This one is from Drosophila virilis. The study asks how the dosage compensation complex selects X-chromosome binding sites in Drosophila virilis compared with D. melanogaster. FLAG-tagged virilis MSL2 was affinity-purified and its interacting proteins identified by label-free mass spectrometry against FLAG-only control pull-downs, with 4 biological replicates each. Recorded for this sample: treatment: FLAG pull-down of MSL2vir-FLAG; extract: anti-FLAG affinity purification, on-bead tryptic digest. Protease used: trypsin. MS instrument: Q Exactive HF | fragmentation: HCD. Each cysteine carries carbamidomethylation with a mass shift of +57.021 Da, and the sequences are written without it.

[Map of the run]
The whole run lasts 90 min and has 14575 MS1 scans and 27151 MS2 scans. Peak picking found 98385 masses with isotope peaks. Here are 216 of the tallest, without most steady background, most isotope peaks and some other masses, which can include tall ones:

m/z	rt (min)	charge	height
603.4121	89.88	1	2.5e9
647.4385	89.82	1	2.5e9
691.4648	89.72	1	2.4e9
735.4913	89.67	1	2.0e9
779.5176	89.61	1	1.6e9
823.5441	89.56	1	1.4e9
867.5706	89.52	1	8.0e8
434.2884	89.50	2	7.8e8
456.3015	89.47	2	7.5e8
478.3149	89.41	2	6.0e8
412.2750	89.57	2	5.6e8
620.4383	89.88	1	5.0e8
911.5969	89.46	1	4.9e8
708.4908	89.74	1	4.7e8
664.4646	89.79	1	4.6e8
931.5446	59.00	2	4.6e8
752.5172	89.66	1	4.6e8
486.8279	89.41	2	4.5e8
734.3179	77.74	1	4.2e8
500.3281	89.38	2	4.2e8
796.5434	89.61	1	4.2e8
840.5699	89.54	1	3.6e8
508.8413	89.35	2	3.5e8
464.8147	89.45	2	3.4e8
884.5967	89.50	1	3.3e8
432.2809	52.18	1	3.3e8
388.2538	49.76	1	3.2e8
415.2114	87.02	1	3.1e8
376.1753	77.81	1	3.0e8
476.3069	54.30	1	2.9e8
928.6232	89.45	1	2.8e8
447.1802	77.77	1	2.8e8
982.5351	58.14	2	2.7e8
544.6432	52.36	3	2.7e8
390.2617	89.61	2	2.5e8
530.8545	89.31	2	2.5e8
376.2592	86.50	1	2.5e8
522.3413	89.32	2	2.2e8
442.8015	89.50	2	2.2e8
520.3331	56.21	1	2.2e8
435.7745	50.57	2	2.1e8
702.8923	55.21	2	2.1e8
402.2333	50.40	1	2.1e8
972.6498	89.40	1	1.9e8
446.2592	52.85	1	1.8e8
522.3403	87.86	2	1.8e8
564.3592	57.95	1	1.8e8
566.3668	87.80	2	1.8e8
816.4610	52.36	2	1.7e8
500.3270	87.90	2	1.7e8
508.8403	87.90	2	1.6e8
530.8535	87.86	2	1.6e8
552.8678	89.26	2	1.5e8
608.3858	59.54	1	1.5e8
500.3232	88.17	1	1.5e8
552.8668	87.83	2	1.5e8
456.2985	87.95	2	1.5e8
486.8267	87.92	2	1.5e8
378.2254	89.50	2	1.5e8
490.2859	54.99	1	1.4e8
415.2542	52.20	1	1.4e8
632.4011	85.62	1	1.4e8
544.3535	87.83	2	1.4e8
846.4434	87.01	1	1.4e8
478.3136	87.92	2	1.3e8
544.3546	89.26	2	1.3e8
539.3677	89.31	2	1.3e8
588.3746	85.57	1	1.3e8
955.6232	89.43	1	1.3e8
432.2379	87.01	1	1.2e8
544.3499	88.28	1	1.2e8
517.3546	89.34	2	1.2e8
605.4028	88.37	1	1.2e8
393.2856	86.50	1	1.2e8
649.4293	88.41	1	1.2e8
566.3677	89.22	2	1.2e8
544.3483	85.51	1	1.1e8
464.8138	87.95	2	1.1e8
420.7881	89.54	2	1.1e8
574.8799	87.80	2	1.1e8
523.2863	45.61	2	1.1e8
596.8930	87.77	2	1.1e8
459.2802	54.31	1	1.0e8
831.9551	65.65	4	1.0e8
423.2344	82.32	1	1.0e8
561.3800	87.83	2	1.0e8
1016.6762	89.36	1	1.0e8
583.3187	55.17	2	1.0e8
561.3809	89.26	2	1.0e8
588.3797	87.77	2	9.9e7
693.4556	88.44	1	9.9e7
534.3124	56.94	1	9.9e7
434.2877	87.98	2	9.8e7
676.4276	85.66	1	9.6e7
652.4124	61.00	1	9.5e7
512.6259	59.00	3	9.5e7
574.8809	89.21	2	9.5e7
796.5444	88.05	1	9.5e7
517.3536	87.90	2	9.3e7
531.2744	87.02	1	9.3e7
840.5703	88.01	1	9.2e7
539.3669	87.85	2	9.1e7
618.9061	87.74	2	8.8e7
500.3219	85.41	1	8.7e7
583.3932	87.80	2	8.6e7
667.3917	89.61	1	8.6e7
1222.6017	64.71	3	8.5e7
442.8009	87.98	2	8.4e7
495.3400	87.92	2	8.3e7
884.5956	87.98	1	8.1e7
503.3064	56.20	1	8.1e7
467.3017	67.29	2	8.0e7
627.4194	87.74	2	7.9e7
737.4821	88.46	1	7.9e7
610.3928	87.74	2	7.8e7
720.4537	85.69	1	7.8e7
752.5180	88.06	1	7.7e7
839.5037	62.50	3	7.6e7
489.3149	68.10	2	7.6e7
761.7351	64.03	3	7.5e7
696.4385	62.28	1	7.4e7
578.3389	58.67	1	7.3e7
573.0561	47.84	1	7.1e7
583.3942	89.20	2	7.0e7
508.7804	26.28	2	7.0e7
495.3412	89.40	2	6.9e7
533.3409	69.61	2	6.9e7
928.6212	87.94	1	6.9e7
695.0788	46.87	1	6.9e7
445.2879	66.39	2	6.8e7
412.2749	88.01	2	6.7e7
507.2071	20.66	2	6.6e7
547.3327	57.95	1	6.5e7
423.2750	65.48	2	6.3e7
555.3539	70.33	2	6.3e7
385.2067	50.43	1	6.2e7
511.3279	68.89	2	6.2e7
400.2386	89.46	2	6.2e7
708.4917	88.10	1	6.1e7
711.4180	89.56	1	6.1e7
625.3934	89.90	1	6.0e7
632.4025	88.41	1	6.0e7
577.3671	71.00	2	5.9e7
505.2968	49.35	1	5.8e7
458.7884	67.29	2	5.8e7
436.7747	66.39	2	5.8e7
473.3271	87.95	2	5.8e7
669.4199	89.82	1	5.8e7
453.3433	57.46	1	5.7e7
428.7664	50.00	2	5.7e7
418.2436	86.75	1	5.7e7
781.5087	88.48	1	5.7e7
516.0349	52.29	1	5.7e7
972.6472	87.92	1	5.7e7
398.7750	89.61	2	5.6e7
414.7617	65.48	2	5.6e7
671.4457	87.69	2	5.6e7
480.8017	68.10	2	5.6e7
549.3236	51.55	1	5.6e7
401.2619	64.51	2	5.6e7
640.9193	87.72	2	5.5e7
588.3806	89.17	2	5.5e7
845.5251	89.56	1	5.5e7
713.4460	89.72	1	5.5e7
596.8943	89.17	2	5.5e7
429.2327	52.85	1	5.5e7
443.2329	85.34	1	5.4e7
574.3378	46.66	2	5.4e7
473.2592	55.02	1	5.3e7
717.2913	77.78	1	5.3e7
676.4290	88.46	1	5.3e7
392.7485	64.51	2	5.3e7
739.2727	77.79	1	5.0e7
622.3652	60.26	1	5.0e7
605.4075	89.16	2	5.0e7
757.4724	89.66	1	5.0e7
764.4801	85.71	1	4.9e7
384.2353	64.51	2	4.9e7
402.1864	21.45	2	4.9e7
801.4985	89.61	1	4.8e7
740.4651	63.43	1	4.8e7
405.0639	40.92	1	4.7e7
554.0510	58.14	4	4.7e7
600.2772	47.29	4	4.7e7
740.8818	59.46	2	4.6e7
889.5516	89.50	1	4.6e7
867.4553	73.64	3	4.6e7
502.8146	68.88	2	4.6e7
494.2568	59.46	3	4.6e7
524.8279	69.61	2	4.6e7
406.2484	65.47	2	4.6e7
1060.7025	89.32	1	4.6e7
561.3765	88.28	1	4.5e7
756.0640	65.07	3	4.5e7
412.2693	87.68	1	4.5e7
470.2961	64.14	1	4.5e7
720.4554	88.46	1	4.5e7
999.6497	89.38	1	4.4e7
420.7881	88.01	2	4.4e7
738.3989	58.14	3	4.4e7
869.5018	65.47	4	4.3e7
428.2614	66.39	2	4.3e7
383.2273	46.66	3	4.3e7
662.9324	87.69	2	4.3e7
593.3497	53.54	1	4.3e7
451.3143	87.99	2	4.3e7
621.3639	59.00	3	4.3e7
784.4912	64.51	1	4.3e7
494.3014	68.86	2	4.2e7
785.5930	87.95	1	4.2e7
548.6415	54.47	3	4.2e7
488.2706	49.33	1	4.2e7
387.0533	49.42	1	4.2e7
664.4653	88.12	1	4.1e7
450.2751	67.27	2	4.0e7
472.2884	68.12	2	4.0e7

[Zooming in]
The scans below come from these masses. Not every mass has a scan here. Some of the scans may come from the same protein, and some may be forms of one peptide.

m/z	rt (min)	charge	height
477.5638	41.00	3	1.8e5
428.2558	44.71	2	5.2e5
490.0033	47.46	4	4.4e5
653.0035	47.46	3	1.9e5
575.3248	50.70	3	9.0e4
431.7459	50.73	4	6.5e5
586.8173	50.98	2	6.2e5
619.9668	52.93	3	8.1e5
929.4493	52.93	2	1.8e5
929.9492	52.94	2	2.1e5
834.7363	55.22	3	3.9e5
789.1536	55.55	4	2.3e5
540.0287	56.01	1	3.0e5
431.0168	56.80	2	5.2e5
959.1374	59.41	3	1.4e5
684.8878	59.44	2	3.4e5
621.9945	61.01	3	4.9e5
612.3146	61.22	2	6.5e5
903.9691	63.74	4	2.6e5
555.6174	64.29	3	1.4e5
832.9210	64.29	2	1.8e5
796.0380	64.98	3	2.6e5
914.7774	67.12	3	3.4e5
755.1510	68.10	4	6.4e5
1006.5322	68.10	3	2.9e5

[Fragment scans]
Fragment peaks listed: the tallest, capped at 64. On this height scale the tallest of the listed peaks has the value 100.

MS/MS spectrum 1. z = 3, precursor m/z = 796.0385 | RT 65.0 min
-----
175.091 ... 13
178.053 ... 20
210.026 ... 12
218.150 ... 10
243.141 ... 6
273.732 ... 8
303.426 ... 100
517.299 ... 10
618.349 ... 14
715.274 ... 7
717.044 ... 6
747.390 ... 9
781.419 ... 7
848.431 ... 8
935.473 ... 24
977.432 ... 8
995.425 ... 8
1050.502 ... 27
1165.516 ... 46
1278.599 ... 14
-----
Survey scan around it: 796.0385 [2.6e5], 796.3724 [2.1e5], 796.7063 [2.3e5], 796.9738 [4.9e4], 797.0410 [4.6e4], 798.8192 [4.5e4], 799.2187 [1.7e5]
Putative peptide: AMTYEEAQALIDDSTETGEIAK - good, 90%
Assignments:
y11 1165.52
y10 1050.50
y9 935.47
y6 618.35
y12 1278.60
a2 175.09
y5 517.30
y2 218.15
y7 747.39
y8 848.43
b9 995.43

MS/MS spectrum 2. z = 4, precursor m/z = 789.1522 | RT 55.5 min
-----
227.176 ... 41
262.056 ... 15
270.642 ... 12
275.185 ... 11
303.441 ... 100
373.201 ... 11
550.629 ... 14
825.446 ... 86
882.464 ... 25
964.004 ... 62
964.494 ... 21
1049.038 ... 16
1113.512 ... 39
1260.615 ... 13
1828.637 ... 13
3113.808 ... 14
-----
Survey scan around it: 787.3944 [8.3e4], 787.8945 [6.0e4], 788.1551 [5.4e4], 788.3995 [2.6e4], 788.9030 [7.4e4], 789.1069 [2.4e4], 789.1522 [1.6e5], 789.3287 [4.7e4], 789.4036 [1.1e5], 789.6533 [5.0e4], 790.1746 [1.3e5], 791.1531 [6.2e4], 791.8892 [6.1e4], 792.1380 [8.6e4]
Putative peptide: VVHPSFGSNMGIYNPQTNQQQRAPQVVR via the M+1 peak - tentative, 60%
Assignments:
y14++ 825.45
y16++ 964.00
b11 1113.51
y15++ 882.46
y18++ 1049.04
y14+++ 550.63

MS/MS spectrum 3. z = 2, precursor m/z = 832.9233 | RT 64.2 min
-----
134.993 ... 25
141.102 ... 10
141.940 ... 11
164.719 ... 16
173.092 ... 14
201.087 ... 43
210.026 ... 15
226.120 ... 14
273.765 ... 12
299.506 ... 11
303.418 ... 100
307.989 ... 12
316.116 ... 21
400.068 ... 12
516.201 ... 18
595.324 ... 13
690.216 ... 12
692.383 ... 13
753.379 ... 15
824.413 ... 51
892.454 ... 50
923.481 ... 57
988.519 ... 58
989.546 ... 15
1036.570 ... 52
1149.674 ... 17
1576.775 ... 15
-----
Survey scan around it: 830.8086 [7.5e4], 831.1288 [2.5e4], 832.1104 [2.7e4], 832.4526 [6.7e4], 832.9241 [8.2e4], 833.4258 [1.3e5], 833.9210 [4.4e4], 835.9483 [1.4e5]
Putative peptide: AEAEDILVASAADYVK - good, 90%
Assignments:
y9 923.48
y10 1036.57
y8 824.41
b2 201.09
internal AED 316.12
b5 516.20
y7 753.38
y15-NH3 1576.78
a2 173.09

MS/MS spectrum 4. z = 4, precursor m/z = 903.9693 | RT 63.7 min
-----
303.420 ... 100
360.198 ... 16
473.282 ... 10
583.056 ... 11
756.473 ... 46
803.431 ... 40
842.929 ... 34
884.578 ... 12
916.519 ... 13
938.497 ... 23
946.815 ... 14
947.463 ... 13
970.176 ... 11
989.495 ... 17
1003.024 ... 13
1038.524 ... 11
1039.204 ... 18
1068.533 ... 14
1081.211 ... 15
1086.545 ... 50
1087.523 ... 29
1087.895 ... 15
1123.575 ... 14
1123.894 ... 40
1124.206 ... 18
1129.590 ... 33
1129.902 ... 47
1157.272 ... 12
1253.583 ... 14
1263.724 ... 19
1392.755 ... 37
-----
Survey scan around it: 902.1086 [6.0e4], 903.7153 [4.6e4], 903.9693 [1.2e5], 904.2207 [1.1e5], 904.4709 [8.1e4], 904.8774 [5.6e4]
Putative peptide: LLQGSFQASRENYLEGNVNVESYEKGILIQGR via the M+1 peak - good, 85%
Assignments:
y29+++ 1086.55
y7 756.47
y14++ 803.43
y12 1392.76
y17++ 938.50
y26+++ 989.50
y3 360.20
y25+++ 946.82
y18++ 1003.02
y8 884.58
y27+++ 1038.52
y4 473.28

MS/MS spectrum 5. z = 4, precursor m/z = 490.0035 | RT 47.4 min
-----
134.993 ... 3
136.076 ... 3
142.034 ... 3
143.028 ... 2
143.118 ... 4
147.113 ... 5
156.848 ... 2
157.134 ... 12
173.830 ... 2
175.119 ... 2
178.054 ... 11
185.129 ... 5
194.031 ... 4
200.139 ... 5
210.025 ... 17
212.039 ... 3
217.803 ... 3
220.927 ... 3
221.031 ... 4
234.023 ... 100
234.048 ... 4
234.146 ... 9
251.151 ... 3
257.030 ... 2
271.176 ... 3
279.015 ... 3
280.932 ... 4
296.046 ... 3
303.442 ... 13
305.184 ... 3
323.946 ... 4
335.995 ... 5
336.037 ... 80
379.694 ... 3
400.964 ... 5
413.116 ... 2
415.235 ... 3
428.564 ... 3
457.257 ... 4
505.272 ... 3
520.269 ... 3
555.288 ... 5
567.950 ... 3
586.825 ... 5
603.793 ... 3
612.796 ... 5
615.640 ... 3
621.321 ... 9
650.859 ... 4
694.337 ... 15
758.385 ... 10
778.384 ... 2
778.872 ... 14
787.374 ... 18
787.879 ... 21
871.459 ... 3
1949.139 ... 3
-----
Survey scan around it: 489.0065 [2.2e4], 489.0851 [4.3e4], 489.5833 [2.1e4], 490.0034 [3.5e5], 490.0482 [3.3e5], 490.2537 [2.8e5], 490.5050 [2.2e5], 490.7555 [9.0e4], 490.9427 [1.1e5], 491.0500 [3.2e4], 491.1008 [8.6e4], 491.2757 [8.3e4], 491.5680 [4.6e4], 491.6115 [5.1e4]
Putative peptide: LAAKWYDTHLHTSQASK - firm, 99%
Assignments:
y13++ isotope 787.88
y13++ 787.37
y12++ 694.34
y13-NH3++ 778.87
a2 157.13
y7 758.39
y6 621.32
y2 234.15
y10++ 555.29
b2 185.13
y1 147.11
y11++ 612.80
internal AAKW 457.26
y3 305.18
y7++ 379.69
y8 871.46
y5 520.27
y14+++ 567.95
immonium Y 136.08
y4-H2O 415.24
y11-H2O++ 603.79
internal AAK 271.18
y13-H2O++ 778.38

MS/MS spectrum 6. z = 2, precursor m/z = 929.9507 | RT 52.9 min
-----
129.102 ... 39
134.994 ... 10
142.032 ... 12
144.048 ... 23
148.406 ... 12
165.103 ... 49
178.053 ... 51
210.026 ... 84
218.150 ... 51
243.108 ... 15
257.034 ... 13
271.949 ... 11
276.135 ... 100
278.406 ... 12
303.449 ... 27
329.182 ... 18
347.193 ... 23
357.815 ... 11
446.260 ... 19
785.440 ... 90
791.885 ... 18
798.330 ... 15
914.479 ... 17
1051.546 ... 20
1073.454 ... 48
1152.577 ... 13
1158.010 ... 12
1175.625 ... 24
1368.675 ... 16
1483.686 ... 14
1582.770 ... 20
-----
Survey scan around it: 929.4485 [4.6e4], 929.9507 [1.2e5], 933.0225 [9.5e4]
Putative peptide: FQVDSETHEPLEVEAK via the M+1 peak - firm, 99%
Assignments:
b2 276.14
y7 785.44
y2 218.15
b9 1073.45
y1-H2O 129.10
y3 347.19
y9 1051.55
y14 1582.77
y4 446.26
y3-H2O 329.18
y14++ 791.89
y8 914.48
y12 1368.68
y13 1483.69
y10 1152.58

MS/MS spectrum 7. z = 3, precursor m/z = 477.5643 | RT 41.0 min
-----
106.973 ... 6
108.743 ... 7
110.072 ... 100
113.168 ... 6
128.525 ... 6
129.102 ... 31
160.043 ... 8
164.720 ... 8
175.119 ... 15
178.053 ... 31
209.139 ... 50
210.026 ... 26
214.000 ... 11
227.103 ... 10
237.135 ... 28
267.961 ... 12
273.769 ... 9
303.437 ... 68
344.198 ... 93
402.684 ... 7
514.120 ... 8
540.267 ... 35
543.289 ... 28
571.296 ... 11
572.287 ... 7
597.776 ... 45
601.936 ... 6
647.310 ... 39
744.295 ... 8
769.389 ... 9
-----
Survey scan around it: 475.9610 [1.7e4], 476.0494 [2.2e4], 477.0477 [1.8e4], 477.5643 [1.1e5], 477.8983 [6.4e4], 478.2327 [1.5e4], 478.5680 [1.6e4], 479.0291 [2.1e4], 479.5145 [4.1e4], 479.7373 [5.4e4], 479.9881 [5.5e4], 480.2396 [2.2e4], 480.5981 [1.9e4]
Putative peptide: HVDYNDVGARER - good, 90%
Assignments:
immonium H 110.07
y6++ 344.20
a2 209.14
y10++ 597.78
y11++ 647.31
y9++ 540.27
b2 237.14
y1 175.12
y5-NH3 571.30
b6 744.30

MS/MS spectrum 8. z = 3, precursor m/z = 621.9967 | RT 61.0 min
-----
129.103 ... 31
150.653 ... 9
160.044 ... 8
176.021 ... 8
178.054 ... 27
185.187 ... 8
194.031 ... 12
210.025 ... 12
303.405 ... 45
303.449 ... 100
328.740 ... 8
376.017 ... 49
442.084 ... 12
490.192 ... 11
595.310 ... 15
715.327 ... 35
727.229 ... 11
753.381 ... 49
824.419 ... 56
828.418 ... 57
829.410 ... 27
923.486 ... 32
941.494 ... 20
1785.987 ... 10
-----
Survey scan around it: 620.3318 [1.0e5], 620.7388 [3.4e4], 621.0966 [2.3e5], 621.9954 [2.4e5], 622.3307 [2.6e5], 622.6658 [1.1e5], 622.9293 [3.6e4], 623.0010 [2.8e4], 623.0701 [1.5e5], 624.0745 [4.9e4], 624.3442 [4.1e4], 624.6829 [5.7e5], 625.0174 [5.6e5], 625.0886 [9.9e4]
Relative to scan 3, the neutral mass is about 199.14 Da heavier. Shared peaks include that scan's y7, y8 and y9. Moved by the same mass: scan 3's b5 to 715.33 (b7 here).
Putative peptide: AKAEAEDILVASAADYVK - good, 90%
Assignments:
b8 828.42
y8 824.42
y7 753.38
b7 715.33
y9 923.49
y1-H2O 129.10
b9 941.49
y5 595.31

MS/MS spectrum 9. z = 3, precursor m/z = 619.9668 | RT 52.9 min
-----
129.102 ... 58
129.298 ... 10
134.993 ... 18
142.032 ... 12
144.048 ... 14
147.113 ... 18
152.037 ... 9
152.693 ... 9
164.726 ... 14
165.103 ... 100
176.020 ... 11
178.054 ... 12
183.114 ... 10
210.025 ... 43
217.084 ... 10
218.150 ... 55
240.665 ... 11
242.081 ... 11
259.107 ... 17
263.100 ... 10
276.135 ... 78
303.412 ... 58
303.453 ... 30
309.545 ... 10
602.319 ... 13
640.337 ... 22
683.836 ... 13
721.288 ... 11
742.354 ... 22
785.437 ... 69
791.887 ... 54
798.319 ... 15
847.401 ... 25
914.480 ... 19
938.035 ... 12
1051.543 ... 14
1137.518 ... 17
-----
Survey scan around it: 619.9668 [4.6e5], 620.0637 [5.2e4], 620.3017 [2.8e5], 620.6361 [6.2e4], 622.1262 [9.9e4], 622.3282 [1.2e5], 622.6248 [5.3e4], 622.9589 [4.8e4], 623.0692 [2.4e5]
Putative peptide: FQVDSETHEPLEVEAK - good, 90%
Assignments:
b2 276.14
y7 785.44
y1-H2O 129.10
y2 218.15
y14++ 791.89
b15-H2O++ 847.40
y13++ 742.35
y8 914.48
y1 147.11
b2-NH3 259.11
y9 1051.54

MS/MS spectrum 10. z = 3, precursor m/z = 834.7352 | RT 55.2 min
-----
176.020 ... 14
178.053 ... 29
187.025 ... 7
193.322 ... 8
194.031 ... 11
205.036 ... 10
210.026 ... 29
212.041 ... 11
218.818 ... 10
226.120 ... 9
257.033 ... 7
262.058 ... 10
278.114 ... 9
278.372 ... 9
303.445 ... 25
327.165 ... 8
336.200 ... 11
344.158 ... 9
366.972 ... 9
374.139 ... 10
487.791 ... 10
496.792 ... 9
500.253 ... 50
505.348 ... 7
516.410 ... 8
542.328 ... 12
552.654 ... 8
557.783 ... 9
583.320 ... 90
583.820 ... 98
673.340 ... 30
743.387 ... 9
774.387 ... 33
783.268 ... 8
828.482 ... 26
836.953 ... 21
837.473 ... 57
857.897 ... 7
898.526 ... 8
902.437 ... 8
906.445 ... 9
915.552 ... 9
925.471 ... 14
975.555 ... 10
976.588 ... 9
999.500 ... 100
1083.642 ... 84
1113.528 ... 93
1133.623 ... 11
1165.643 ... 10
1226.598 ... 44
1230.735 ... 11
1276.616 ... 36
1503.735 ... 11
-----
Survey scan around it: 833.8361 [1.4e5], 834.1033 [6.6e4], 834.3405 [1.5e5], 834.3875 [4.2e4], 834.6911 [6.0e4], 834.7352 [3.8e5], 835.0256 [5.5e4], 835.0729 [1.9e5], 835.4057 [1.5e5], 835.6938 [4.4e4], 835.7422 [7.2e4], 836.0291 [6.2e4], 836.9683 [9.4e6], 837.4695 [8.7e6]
Putative peptide: VVHPSFGSNMGIYNPQTNQQQR - good, 90%
Assignments:
y8 999.50
b11 1113.53
y8++ 500.25
b12 1226.60
y10 1276.62
y6 774.39
y5 673.34
b3 336.20
internal QTN 344.16
b17-H2O++ 906.45
internal PQT 327.17
y7 902.44

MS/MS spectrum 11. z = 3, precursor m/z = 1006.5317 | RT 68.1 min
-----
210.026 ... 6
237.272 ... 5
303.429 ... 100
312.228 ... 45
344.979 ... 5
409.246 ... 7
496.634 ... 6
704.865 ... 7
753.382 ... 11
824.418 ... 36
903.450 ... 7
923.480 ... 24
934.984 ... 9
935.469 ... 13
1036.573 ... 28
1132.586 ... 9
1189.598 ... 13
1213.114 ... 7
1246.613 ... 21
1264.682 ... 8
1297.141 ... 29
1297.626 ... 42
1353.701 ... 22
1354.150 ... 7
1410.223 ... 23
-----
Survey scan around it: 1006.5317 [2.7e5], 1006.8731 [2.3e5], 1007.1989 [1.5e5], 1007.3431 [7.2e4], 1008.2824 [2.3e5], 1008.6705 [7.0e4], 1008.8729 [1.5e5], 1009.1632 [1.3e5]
Relative to scan 8, this peptide measures about 1153.60 Da heavier. The peaks in common include scan 8's y7, y8 and y9.
Putative peptide: VVLLTDDAGNRAKAEAEDILVASAADYVK - good, 90%
Assignments:
b3 312.23
y8 824.42
y25++ 1297.14
y10 1036.57
y9 923.48
y27++ 1410.22
y26++ 1353.70
y24++ 1246.61
y7 753.38
b18++ 934.98
y12 1264.68
y3 409.25

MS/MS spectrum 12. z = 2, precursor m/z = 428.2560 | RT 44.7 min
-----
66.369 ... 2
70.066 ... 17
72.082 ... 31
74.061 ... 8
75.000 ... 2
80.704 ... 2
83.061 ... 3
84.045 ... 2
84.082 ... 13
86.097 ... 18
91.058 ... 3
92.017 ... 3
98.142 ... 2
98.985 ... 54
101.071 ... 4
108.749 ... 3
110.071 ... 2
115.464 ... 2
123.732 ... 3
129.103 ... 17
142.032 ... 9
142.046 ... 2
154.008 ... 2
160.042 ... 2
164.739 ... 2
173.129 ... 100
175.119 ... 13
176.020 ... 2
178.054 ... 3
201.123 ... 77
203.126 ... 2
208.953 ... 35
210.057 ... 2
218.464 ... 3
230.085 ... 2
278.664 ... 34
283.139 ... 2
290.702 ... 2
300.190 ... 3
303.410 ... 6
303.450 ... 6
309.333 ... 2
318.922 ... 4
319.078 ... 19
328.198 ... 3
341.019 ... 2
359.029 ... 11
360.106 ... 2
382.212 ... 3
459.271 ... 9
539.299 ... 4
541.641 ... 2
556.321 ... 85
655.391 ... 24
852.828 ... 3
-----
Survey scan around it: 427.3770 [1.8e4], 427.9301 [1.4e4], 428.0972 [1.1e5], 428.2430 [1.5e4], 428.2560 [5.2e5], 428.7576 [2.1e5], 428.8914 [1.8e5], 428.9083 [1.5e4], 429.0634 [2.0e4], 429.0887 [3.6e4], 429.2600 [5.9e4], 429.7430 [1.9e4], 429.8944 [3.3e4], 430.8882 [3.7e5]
Putative peptide: TVVPNAVR - good, 90%
Assignments:
a2 173.13
y5 556.32
b2 201.12
y5++ 278.66
immonium V 72.08
y6 655.39
immonium P 70.07
y1 175.12
y4 459.27
a1 74.06
y5-NH3 539.30
y6++ 328.20
b3 300.19
internal VPNA 382.21
internal PNA 283.14

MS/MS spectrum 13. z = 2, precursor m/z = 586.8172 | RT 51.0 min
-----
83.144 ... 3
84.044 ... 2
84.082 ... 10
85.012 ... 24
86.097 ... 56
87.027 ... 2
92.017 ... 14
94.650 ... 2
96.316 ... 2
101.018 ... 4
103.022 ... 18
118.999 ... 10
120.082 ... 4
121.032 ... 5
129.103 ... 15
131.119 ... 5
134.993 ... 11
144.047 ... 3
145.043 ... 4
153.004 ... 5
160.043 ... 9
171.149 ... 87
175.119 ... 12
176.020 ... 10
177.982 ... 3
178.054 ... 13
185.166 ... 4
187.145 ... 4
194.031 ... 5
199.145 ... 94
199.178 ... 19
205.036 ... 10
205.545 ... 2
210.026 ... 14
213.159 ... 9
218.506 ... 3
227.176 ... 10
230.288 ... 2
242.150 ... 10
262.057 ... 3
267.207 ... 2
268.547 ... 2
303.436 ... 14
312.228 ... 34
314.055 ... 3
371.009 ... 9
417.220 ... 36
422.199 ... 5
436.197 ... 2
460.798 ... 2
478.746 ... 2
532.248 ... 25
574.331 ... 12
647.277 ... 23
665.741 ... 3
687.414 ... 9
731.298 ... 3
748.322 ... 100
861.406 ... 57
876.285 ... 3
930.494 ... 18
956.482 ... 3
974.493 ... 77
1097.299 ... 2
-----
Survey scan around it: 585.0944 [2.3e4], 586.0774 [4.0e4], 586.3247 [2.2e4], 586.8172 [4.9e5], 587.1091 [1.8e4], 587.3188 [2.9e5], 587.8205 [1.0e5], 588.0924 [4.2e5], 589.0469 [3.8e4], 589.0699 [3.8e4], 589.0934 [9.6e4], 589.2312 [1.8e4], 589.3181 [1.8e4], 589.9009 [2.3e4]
Putative peptide: VVLLTDDAGNR - firm, 99%
Assignments:
y7 748.32
b2 199.15
a2 171.15
y9 974.49
y8 861.41
immonium L/I 86.10
y4 417.22
b3 312.23
y5 532.25
y6 647.28
y1 175.12
internal LL 227.18
internal VL 213.16
y8-H2O++ 422.20
internal VL-CO 185.17
y9-H2O 956.48
y7-NH3 731.30
y9-H2O++ 478.75

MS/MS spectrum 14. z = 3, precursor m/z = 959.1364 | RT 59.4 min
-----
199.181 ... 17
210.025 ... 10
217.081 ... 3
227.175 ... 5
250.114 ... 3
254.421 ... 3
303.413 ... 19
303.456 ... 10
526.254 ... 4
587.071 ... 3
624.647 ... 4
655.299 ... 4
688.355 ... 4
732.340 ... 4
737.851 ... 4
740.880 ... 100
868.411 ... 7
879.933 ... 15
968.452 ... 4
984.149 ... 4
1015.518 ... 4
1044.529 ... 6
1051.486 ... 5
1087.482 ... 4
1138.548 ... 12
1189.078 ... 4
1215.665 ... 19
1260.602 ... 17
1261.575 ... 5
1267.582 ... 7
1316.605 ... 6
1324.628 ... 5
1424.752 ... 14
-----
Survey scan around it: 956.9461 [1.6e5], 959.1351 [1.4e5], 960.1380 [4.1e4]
Putative peptide: LLQGSFQASRENYLEGNVNVESYEK via the M+1 peak - good, 90%
Assignments:
y22++ 1260.60
a2 199.18
y10 1138.55
y11 1267.58
y7 868.41
b2 227.18
y23++ 1324.63
y5 655.30
y4 526.25

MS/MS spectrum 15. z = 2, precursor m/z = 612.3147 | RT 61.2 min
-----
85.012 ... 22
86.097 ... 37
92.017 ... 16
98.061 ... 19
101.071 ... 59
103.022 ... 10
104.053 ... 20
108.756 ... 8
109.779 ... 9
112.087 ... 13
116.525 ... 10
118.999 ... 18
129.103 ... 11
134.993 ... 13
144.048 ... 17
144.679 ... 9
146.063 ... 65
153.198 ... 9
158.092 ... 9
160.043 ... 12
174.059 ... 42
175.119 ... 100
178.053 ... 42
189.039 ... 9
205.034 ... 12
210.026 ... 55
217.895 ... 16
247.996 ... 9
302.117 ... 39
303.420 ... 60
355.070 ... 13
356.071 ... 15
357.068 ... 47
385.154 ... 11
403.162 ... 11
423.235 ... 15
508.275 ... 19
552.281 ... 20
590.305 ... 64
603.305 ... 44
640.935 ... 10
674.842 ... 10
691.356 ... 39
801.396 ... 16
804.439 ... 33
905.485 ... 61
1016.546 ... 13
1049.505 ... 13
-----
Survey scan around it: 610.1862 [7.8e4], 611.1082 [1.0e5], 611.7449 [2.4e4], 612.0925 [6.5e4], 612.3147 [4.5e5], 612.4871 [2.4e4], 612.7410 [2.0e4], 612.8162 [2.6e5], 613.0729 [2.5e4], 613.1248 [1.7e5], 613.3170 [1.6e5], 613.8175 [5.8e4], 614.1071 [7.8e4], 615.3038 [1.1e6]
Putative peptide: [Acetyl]-MQTLREFTR - firm, 99%
Assignments:
y1 175.12
a1 146.06
y7-NH3 905.49
immonium Q 101.07
parent-H2O++ 603.31
b1 174.06
b2 302.12
y5-NH3 691.36
immonium L/I 86.10
y6-NH3 804.44
immonium M 104.05
y4 552.28
b6 801.40
y3 423.24
immonium R-NH3 112.09
b8 1049.51
b3-H2O 385.15
b3 403.16
y1-NH3 158.09

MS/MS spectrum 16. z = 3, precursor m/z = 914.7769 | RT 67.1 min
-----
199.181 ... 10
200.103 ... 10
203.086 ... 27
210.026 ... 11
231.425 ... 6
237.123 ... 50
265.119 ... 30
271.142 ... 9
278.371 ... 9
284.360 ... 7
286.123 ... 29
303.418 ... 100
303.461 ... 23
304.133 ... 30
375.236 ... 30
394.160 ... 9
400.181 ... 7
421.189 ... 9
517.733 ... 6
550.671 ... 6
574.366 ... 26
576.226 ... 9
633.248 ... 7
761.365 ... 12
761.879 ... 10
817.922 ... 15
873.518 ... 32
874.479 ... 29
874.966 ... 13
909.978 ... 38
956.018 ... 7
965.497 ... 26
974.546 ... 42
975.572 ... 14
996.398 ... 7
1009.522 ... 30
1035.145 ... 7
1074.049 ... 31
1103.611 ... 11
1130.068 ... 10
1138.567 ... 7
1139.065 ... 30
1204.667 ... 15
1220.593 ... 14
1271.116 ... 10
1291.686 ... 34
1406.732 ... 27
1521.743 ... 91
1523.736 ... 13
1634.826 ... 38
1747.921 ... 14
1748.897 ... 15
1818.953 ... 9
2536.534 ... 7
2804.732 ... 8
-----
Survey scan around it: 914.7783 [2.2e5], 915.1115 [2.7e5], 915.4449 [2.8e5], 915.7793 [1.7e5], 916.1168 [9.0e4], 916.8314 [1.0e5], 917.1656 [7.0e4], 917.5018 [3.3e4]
Relative to scan 1, this peptide measures about 356.22 Da heavier. Moved by the same mass: that scan's y2 to 574.37 (y5 here), y5 to 873.52 (y8 here), y7 to 1103.61 (y10 here), y8 to 1204.67 (y11 here), y9 to 1291.69 (y12 here).
Putative peptide: AMTYEEAQALIDDSTETGEIAKSLR - firm, 99%
Assignments:
y14 1521.74
internal TY-CO 237.12
y17++ 909.98
y15 1634.83
y12 1291.69
y8 873.52
y20++ 1074.05
y19++ 1009.52
internal TY 265.12
y3 375.24
b3 304.13
b3-H2O 286.12
b2 203.09
y13 1406.73
y18-NH3++ 965.50
y5 574.37
y15++ 817.92
y11 1204.67
y16 1747.92
y14++ 761.37
y10 1103.61
internal AQ 200.10
y21-NH3++ 1130.07
internal TYE 394.16
y17 1818.95
internal AQA 271.14
y21++ 1138.57
internal EAQA 400.18

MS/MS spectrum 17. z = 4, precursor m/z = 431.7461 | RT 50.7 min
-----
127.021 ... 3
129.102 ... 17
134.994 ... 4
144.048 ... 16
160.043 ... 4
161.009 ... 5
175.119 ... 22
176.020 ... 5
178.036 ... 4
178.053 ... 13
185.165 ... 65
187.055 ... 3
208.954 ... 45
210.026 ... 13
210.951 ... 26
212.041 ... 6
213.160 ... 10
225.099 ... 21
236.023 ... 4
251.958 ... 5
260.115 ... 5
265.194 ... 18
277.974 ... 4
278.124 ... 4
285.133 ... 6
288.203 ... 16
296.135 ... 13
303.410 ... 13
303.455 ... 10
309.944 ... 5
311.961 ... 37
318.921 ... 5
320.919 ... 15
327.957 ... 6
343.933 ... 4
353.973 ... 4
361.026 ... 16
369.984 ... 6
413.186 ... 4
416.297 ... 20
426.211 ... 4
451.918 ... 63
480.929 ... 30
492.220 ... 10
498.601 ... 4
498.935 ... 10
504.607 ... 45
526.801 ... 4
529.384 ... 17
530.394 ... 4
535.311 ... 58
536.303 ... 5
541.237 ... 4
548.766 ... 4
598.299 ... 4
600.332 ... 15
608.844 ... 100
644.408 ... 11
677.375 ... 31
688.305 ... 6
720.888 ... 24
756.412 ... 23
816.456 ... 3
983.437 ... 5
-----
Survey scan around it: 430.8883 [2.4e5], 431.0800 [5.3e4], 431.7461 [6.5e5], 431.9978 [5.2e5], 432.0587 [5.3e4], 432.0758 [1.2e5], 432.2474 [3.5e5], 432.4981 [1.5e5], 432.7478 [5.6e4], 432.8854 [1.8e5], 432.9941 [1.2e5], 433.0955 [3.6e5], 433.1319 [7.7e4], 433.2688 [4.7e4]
Putative peptide: VIASHFPRGDDIKLR - firm, 99%
Assignments:
y10++ 608.84
a2 185.17
y11+++ 451.92
y9++ 535.31
y13+++ 504.61
y11++ 677.38
y12+++ 480.93
y12++ 720.89
y13++ 756.41
y1 175.12
internal SH 225.10
y3 416.30
y4++ 265.19
y4 529.38
y2 288.20
y10-NH3++ 600.33
internal ASH 296.14
y5 644.41
b2 213.16
internal HF 285.13
y9-NH3++ 526.80
b11++ 598.30
internal PRGDD 541.24
internal ASH-H2O 278.12
internal PRGD 426.21
y7 816.46

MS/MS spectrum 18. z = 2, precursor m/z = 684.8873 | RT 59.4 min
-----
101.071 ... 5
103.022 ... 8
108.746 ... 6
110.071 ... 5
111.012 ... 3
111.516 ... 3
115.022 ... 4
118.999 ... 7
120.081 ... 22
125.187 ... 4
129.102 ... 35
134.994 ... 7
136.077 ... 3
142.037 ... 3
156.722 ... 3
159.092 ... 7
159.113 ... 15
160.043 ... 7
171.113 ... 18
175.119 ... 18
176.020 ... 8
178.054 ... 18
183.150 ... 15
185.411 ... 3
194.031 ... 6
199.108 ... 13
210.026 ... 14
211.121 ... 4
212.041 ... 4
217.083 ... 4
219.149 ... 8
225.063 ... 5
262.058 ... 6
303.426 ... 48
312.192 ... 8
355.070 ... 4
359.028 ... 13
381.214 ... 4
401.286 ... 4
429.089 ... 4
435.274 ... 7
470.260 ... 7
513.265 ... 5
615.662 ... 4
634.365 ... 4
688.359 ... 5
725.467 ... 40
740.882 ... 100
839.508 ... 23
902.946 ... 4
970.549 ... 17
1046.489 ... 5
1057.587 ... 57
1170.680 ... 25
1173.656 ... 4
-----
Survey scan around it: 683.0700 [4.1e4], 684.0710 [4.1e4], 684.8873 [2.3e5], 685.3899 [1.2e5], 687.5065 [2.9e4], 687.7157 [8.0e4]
Putative peptide: TPISMNPQVIIR - firm, 99%
Assignments:
y9 1057.59
y6 725.47
y10 1170.68
y7 839.51
y1 175.12
a2 171.11
y8 970.55
b2 199.11
b3 312.19
immonium Q 101.07
b4-H2O 381.21
y3 401.29
y11++ 634.37

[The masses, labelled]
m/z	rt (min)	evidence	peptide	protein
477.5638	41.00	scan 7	HVDYNDVGARER	Uncharacterized protein, isoform A (B4MDX0)
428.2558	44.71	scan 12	TVVPNAVR	Uncharacterized protein, isoform A (B4MDX0)
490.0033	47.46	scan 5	LAAKWYDTHLHTSQASK	Exosome complex exonuclease RRP44 (B4LXN5)
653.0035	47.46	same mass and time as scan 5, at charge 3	LAAKWYDTHLHTSQASK	Exosome complex exonuclease RRP44 (B4LXN5)
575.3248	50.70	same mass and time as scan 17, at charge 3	VIASHFPRGDDIKLR	Uncharacterized protein, isoform A (B4MDX0)
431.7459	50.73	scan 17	VIASHFPRGDDIKLR	Uncharacterized protein, isoform A (B4MDX0)
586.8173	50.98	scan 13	VVLLTDDAGNR	Exosome complex exonuclease RRP44 (B4LXN5)
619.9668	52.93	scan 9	FQVDSETHEPLEVEAK	Exosome complex exonuclease RRP44 (B4LXN5)
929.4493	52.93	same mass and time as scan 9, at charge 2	FQVDSETHEPLEVEAK	Exosome complex exonuclease RRP44 (B4LXN5)
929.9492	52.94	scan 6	FQVDSETHEPLEVEAK via the M+1 peak	Exosome complex exonuclease RRP44 (B4LXN5)
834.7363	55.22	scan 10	VVHPSFGSNMGIYNPQTNQQQR	Uncharacterized protein, isoform A (B4MDX0)
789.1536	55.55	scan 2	VVHPSFGSNMGIYNPQTNQQQRAPQVVR via the M+1 peak (uncertain)	Uncharacterized protein, isoform A (B4MDX0), if the peptide is right
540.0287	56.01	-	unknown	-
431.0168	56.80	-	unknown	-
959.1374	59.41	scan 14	LLQGSFQASRENYLEGNVNVESYEK via the M+1 peak	Exosome complex exonuclease RRP44 (B4LXN5)
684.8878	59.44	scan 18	TPISMNPQVIIR	Uncharacterized protein, isoform A (B4MDX0)
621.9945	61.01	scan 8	AKAEAEDILVASAADYVK	Exosome complex exonuclease RRP44 (B4LXN5)
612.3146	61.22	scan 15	[Acetyl]-MQTLREFTR	Exosome complex exonuclease RRP44 (B4LXN5)
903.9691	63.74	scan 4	LLQGSFQASRENYLEGNVNVESYEKGILIQGR via the M+1 peak	Exosome complex exonuclease RRP44 (B4LXN5)
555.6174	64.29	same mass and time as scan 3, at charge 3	AEAEDILVASAADYVK	Exosome complex exonuclease RRP44 (B4LXN5)
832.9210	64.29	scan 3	AEAEDILVASAADYVK	Exosome complex exonuclease RRP44 (B4LXN5)
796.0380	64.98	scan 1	AMTYEEAQALIDDSTETGEIAK	Exosome complex exonuclease RRP44 (B4LXN5)
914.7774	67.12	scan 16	AMTYEEAQALIDDSTETGEIAKSLR	Exosome complex exonuclease RRP44 (B4LXN5)
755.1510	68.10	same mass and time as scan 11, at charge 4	VVLLTDDAGNRAKAEAEDILVASAADYVK	Exosome complex exonuclease RRP44 (B4LXN5)
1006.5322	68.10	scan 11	VVLLTDDAGNRAKAEAEDILVASAADYVK	Exosome complex exonuclease RRP44 (B4LXN5)

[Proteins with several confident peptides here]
- Scans 1, 3, 4, 5, 6, 8, 9, 11, 13, 14, 15 and 16: 11 peptides of Exosome complex exonuclease RRP44 (Dvir\GJ23805, B4LXN5). These scans cover residues 1-9, 149-165, 177-205, 250-281, 593-617 and 645-660 of its 979 residues.
- Scans 7, 10, 12, 17 and 18: 5 peptides of Uncharacterized protein, isoform A (Dvir\GJ17920, B4MDX0). These scans cover residues 360-367, 419-430, 441-462, 766-780 and 1030-1041 of its 1106 residues. Scan 2 may belong here too.